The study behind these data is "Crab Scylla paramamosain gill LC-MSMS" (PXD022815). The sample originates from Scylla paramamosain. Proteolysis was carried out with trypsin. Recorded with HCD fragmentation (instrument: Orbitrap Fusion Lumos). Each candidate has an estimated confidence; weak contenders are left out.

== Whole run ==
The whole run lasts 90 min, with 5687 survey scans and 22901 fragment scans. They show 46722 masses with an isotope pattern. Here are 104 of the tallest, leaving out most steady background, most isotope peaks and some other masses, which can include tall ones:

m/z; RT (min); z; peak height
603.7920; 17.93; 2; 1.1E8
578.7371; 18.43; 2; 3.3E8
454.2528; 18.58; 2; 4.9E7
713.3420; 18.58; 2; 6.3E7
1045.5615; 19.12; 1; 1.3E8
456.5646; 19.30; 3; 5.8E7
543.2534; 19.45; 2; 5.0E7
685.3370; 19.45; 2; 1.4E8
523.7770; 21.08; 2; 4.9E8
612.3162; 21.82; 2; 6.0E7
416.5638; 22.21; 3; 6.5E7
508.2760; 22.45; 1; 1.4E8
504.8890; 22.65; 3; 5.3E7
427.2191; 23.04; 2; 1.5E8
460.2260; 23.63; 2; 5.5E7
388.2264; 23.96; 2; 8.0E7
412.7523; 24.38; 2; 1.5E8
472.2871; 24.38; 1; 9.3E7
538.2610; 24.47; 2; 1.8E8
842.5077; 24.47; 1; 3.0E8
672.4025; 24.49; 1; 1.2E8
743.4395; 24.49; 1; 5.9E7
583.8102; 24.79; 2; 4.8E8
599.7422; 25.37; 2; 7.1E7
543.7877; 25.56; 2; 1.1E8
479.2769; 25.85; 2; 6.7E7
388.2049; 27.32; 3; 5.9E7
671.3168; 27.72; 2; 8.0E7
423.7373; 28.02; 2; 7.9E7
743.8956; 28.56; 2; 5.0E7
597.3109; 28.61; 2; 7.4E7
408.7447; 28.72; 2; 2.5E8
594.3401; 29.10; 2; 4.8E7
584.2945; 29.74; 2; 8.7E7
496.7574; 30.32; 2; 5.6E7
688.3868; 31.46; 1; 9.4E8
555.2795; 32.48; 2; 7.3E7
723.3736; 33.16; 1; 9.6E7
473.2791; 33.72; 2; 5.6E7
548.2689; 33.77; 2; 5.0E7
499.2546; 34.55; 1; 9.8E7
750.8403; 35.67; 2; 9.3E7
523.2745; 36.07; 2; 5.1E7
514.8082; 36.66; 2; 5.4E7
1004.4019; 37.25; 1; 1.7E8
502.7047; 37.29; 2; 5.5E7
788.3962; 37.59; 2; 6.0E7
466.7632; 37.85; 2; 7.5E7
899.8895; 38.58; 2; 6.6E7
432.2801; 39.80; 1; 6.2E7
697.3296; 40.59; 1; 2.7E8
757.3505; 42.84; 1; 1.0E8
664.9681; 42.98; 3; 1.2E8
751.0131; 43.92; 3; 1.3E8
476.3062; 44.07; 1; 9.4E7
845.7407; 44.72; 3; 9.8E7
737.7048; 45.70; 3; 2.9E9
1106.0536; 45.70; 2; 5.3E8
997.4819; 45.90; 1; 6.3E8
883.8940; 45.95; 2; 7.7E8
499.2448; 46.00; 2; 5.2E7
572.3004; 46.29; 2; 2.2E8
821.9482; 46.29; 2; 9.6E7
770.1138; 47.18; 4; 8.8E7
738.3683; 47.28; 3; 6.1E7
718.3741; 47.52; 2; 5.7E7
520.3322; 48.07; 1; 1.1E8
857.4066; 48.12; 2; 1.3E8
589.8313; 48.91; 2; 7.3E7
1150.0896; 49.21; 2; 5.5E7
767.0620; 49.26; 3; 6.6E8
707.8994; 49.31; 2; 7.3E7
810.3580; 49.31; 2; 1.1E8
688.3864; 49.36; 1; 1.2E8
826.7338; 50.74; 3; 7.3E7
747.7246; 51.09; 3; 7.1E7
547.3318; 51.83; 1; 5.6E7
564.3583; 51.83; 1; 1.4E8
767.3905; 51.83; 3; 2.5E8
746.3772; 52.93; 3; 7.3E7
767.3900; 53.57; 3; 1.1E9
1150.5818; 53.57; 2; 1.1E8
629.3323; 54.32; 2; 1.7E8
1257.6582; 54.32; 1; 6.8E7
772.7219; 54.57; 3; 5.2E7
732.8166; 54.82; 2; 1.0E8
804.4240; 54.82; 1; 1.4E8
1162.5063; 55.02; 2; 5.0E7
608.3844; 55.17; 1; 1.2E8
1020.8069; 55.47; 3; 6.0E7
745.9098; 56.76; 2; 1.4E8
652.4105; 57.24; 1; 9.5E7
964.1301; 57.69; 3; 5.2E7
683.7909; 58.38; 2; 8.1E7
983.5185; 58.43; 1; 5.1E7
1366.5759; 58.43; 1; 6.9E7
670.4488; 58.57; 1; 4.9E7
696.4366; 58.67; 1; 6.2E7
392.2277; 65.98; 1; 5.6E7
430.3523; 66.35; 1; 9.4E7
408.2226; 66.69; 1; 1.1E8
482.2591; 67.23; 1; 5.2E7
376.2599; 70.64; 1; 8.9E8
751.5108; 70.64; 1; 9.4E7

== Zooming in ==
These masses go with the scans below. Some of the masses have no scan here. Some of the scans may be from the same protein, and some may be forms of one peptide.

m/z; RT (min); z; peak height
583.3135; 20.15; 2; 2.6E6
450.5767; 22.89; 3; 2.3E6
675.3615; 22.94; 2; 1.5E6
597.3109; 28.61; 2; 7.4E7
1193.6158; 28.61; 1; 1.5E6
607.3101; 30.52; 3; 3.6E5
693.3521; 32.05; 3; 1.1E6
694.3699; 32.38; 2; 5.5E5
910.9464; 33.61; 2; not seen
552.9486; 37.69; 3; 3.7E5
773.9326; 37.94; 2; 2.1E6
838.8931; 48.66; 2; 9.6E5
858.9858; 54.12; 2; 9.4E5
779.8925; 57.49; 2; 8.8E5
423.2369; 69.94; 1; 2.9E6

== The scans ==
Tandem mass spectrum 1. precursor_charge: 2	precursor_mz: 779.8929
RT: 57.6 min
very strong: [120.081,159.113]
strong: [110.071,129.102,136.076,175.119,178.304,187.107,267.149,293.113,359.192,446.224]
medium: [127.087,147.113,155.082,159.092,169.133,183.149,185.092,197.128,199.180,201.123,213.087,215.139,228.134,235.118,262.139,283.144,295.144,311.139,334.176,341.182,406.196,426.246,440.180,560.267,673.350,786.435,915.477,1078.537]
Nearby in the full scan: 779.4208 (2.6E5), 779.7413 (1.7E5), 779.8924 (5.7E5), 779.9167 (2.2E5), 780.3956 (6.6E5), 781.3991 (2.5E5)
Labelled peaks:
- y1 +K, 147.113
- y2 +D, 262.139
- y3 +P, 359.192
- y4 +S, 446.224
- y5 +N, 560.267
- y6 +L, 673.350
- y7 +I, 786.435
- y8 +E, 915.477
- y9 +Y, 1078.537
- b2 +SV, 187.107
- b3 +F, 334.176
- y1-H2O, 129.102
- y3-H2O, 341.182
- a2, 159.113
- int(SP), 185.092
- int(PD), 213.087
- int(LN), 228.134
- int(FF-CO), 267.149
- int(FY-CO), 283.144
- int(YE), 293.113
- int(FF), 295.144
- int(FY), 311.139
- int(YEI), 406.196
- int(FYE), 440.180
- Imm-F, 120.081
- Imm-Y, 136.076
Interpretation: SVFFYEILNSPDK, probability 99%
Protein: 14-3-3 protein zeta (H9C3G6)

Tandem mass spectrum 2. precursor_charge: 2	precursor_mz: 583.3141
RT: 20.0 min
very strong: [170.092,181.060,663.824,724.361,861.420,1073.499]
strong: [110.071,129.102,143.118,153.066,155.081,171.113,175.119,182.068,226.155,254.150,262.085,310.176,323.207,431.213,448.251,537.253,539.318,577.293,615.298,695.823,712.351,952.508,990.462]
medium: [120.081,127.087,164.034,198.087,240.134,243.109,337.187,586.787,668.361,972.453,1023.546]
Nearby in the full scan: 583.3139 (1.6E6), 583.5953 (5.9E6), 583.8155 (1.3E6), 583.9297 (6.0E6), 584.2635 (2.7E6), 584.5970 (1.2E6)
Labelled peaks: no assignments
Interpretation: unknown

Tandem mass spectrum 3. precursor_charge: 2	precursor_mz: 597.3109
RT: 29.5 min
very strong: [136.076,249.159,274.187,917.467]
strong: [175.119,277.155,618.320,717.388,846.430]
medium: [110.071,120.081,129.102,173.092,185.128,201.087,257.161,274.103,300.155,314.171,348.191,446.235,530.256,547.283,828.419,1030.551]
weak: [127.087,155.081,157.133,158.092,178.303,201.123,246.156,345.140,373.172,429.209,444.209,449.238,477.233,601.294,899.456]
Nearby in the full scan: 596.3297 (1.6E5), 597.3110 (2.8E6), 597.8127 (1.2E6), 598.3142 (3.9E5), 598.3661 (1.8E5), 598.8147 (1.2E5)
Labelled peaks:
- y1 +R, 175.119
- y2 +V, 274.187
- y4 +GD, 446.235
- y5 +T, 547.283
- y6 +A, 618.320
- y7 +V, 717.388
- y8 +E, 846.430
- y9 +A, 917.467
- y10 +L, 1030.551
- b2 +YL, 277.155
- b3 +A, 348.191
- b4 +E, 477.233
- y1-NH3, 158.092
- y2-NH3, 257.161
- y4-NH3, 429.209
- y5-NH3, 530.256
- y6-NH3, 601.294
- y8-H2O, 828.419
- y9-H2O, 899.456
- a2, 249.159
- a4, 449.238
- int(AT-H2O), 155.081
- int(LA-CO), 157.133
- int(AT), 173.092
- int(LA), 185.128
- int(AE), 201.087
- int(TGD), 274.103
- int(AEV), 300.155
- int(LAE), 314.171
- int(ATGD), 345.140
- int(TGDV), 373.172
- Imm-Y, 136.076
Interpretation: YLAEVATGDVR, probability 99%
Protein: 14-3-3 protein zeta (H9C3G6)

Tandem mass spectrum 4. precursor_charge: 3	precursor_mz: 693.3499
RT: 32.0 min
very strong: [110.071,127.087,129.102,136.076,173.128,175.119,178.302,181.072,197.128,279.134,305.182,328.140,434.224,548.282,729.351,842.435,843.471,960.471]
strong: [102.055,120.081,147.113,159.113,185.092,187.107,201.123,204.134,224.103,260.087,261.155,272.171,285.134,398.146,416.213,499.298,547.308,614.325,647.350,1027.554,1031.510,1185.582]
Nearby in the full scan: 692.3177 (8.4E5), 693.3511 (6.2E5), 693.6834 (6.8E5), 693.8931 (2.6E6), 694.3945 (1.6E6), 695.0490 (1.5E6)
Labelled peaks:
- y1 +K, 147.113
- y2 +G, 204.134
- y3 +T, 305.182
- y4 +E, 434.224
- y5 +L, 547.308
- y10, 960.471
- y11 +A, 1031.510
- y1-H2O, 129.102
- y2-NH3, 187.107
- y4-H2O, 416.213
- y13-H2O++, 614.325
- Imm-E, 102.055
Interpretation: SK(carb)TSTGVEITAGGNNALETGK, probability 40%
Protein: Voltage-dependent anion-selective channel protein 3 (O3P69_020226, A0AAW0TLF0), if the peptide is right

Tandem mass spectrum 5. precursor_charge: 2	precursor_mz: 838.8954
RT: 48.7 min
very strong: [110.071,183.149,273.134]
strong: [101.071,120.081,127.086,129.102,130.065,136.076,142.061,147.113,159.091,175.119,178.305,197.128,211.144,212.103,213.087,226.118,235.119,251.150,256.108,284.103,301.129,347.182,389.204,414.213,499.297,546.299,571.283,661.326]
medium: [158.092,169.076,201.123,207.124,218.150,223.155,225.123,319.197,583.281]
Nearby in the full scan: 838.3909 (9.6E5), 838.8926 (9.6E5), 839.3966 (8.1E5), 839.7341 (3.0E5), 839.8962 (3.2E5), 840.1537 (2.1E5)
Labelled peaks:
- y1 +K, 147.113
- y2 +A, 218.150
- y3 +T, 319.197
- b2 +NW, 301.129
- b3 +L, 414.213
- y1-H2O, 129.102
- y2-NH3, 201.123
- b2-NH3, 284.103
- a2, 273.134
- Imm-Q, 101.071
- Imm-F, 120.081
- Imm-Y, 136.076
- Imm-W, 159.091
Interpretation: NWLVGYQM(ox)SFDTAK via the M+1 peak, probability 40%
Protein: Voltage-dependent anion-selective channel protein 3 (O3P69_020226, A0AAW0TLF0), if the peptide is right

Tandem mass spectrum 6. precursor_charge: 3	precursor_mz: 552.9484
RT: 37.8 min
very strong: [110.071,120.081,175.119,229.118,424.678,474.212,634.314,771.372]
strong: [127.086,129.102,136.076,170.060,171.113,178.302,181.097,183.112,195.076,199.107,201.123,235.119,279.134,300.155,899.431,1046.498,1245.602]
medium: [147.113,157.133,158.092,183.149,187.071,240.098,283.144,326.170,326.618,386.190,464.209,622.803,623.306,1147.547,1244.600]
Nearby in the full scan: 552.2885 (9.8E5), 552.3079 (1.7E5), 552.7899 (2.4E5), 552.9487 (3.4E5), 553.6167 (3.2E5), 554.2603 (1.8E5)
Labelled peaks:
- y1 +R, 175.119
- y4 +SSD, 464.209
- y6 +GL, 634.314
- y7 +H, 771.372
- y7++, 386.190
- y8 +Q, 899.431
- y9 +F, 1046.498
- y10 +T, 1147.547
- y11 +P, 1244.600
- y11++, 622.803
- b2 +ID, 229.118
- b3 +A, 300.155
- y1-NH3, 158.092
- a2, 201.123
- int(GL), 171.113
- int(PT-H2O), 181.097
- int(DA), 187.071
- int(PT), 199.107
- Imm-H, 110.071
- Imm-F, 120.081
- y11++ M+1, 623.306
- y11 M+1, 1245.602
Interpretation: IDALPTFQHGLSSDR, probability 99%
Protein: Protein Skeletor (O3P69_010479, A0AAW0TX95)

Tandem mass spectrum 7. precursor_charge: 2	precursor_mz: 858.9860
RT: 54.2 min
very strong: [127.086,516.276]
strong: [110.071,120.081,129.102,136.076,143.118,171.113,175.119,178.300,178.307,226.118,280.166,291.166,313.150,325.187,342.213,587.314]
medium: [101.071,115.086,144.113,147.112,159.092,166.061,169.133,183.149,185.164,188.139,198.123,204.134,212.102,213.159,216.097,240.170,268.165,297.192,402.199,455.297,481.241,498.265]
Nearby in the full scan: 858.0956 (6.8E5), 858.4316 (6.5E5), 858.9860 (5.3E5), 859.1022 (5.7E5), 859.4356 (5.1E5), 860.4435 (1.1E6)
Labelled peaks:
- y1 +K, 147.112
- y2 +G, 204.134
- y3 +S, 291.166
- y5 +PQ, 516.276
- y6 +A, 587.314
- b2 +GL, 171.113
- b3 +K(carb), 342.213
- b4 +L, 455.297
- y1-H2O, 129.102
- y4-NH3, 402.199
- y5-H2O, 498.265
- b3-NH3, 325.187
- a2, 143.118
- int(LV-CO), 185.164
- int(PQ-CO), 198.123
- int(LV), 213.159
- int(NT), 216.097
- int(PQ), 226.118
- int(PQS), 313.150
- Imm-Q, 101.071
- Imm-F, 120.081
Interpretation: GLK(carb)LVLNTTFAPQSGK, probability 40%
Protein: Voltage-dependent anion-selective channel protein 3 (O3P69_020226, A0AAW0TLF0), if the peptide is right

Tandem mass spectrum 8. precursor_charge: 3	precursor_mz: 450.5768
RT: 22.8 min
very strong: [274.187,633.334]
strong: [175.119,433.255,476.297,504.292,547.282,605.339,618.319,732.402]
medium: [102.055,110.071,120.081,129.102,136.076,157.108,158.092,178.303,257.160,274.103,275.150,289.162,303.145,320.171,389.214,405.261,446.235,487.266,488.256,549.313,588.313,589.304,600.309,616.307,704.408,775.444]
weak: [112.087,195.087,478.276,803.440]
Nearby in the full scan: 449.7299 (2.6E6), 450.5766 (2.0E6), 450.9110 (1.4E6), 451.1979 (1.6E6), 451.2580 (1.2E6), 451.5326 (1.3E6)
Against scan 3, the neutral mass is about 156.10 Da heavier. The peaks in common include that scan's y1, y2, y4, y5 and y6. Moved by the same mass: that scan's b2 to 433.255 (b3 here), b3 to 504.292 (b4 here), b4 to 633.334 (b5 here).
Labelled peaks:
- y1 +R, 175.119
- y2 +V, 274.187
- y3 +D, 389.214
- y4 +G, 446.235
- y5 +T, 547.282
- y6 +A, 618.319
- b2 +RY, 320.171
- b3 +L, 433.255
- b4 +A, 504.292
- b5 +E, 633.334
- b6 +V, 732.402
- b7 +A, 803.440
- y1-H2O, 157.108
- y1-NH3, 158.092
- y2-NH3, 257.160
- y6-H2O, 600.309
- b2-NH3, 303.145
- b4-NH3, 487.266
- b5-NH3, 616.307
- a3, 405.261
- a4, 476.297
- a5, 605.339
- a6, 704.408
- a7, 775.444
- int(TGD), 274.103
- Imm-E, 102.055
- Imm-R-NH3, 112.087
- Imm-Y, 136.076
Interpretation: RYLAEVATGDVR, probability 99%
Protein: 14-3-3 protein zeta (H9C3G6)

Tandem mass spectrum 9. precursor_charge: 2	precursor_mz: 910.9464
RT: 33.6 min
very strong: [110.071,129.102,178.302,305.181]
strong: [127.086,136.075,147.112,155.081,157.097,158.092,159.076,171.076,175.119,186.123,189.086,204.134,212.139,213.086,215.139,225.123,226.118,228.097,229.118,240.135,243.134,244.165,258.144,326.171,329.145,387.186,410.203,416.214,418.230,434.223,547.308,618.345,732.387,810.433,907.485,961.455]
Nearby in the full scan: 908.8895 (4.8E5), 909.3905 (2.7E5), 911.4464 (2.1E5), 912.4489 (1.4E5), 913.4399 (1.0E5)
Labelled peaks:
- y1 +K, 147.112
- y2 +G, 204.134
- y3 +T, 305.181
- y4 +E, 434.223
- y5 +L, 547.308
- y6 +A, 618.345
- y7 +N, 732.387
- y10 +GGN(deam), 961.455
- b2 +TS, 189.086
- y1-H2O, 129.102
- y2-H2O, 186.123
- y4-H2O, 416.214
- b2-H2O, 171.076
- b4-H2O, 329.145
- int(TGV-H2O), 240.135
- int(TGV), 258.144
- int(TGVE), 387.186
Interpretation: TSTGVEITAGGN(deam)NALETGK, probability 90% / TSTGVEITAGGNN(deam)ALETGK, probability 5%
Protein: Voltage-dependent anion-selective channel protein 3 (O3P69_020226, A0AAW0TLF0)

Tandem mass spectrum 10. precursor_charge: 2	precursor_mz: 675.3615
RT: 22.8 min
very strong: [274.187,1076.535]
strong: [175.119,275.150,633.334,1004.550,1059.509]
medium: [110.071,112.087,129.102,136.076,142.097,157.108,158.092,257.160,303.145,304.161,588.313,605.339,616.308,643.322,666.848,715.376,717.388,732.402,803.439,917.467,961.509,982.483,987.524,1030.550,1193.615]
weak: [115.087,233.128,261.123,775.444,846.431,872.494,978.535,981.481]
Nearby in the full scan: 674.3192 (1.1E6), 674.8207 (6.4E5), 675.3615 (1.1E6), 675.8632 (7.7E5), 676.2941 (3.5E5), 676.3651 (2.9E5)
The same neutral mass as scan 8, at another charge and at about the same time. Recurring here: that scan's b5, b6, b7, y1 and y2.
Labelled peaks:
- y1 +R, 175.119
- y2 +V, 274.187
- y7, 717.388
- y8 +E, 846.431
- y9 +A, 917.467
- y10 +L, 1030.550
- y11 +Y, 1193.615
- b5, 633.334
- b6 +V, 732.402
- b7 +A, 803.439
- b9 +TG, 961.509
- b10 +D, 1076.535
- y1-H2O, 157.108
- y1-NH3, 158.092
- y2-NH3, 257.160
- b2-NH3, 303.145
- b5-NH3, 616.308
- b6-NH3, 715.376
- b10-NH3, 1059.509
- a5, 605.339
- a7, 775.444
- precursor-NH3++, 666.848
- Imm-R-NH3, 112.087
- Imm-Y, 136.076
Interpretation: RYLAEVATGDVR, probability 99%
Protein: 14-3-3 protein zeta (H9C3G6)

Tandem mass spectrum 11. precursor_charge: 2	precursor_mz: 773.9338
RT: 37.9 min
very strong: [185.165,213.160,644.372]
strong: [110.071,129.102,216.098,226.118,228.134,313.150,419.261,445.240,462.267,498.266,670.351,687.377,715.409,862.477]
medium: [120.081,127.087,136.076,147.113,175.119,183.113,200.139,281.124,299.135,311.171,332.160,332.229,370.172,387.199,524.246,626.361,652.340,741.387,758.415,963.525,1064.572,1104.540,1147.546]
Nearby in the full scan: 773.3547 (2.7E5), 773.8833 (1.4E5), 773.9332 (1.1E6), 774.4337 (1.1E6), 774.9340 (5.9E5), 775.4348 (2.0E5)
Labelled peaks: no assignments
Interpretation: unidentified

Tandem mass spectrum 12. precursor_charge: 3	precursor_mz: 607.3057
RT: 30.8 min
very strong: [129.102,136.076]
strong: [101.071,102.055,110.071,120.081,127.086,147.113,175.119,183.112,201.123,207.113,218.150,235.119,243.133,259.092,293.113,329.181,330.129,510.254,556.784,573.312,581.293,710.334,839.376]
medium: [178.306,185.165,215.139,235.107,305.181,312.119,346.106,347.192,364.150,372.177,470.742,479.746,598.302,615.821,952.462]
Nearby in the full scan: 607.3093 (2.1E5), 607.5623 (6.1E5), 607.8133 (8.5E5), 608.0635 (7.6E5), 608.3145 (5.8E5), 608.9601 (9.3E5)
Labelled peaks:
- y1 +K, 147.113
- y3 +TG, 305.181
- y1-H2O, 129.102
- Imm-E, 102.055
Interpretation: TSTGVEITAGGNNALETGK, probability 60%
Protein: Voltage-dependent anion-selective channel protein 3 (O3P69_020226, A0AAW0TLF0), if the peptide is right

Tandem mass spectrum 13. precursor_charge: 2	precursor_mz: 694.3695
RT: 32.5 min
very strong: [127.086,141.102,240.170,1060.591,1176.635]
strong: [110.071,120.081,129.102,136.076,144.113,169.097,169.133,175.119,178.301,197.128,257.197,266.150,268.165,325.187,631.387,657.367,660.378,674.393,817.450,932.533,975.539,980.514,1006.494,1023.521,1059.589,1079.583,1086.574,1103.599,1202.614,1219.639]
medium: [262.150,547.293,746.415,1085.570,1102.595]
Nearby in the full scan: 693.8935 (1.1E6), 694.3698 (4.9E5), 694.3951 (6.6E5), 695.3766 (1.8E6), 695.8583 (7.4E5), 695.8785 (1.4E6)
Labelled peaks: no assignments
Interpretation: unknown

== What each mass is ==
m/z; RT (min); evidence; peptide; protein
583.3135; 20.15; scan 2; unknown; -
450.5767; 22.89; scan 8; RYLAEVATGDVR; 14-3-3 protein zeta (H9C3G6)
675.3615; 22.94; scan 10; RYLAEVATGDVR; 14-3-3 protein zeta (H9C3G6)
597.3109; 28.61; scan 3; YLAEVATGDVR; 14-3-3 protein zeta (H9C3G6)
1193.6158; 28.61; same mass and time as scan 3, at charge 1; YLAEVATGDVR; 14-3-3 protein zeta (H9C3G6)
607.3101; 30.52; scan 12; TSTGVEITAGGNNALETGK (uncertain); Voltage-dependent anion-selective channel protein 3 (A0AAW0TLF0), if the peptide is right
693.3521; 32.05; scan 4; SK(carb)TSTGVEITAGGNNALETGK (only a guess); Voltage-dependent anion-selective channel protein 3 (A0AAW0TLF0), if the peptide is right
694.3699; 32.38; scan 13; unknown; -
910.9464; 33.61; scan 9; TSTGVEITAGGN(deam)NALETGK (site uncertain); Voltage-dependent anion-selective channel protein 3 (A0AAW0TLF0)
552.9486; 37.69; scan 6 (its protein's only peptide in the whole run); IDALPTFQHGLSSDR; Protein Skeletor (A0AAW0TX95) (rests on one peptide)
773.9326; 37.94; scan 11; unknown; -
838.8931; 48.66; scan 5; NWLVGYQM(ox)SFDTAK via the M+1 peak (only a guess); Voltage-dependent anion-selective channel protein 3 (A0AAW0TLF0), if the peptide is right
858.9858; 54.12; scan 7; GLK(carb)LVLNTTFAPQSGK (only a guess); Voltage-dependent anion-selective channel protein 3 (A0AAW0TLF0), if the peptide is right
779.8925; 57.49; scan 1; SVFFYEILNSPDK; 14-3-3 protein zeta (H9C3G6)
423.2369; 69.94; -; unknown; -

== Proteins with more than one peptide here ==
- Scans 1, 3, 8 and 10: 3 peptides of 14-3-3 protein zeta (H9C3G6). These scans cover residues 128-139 and 176-188 of its 248 residues.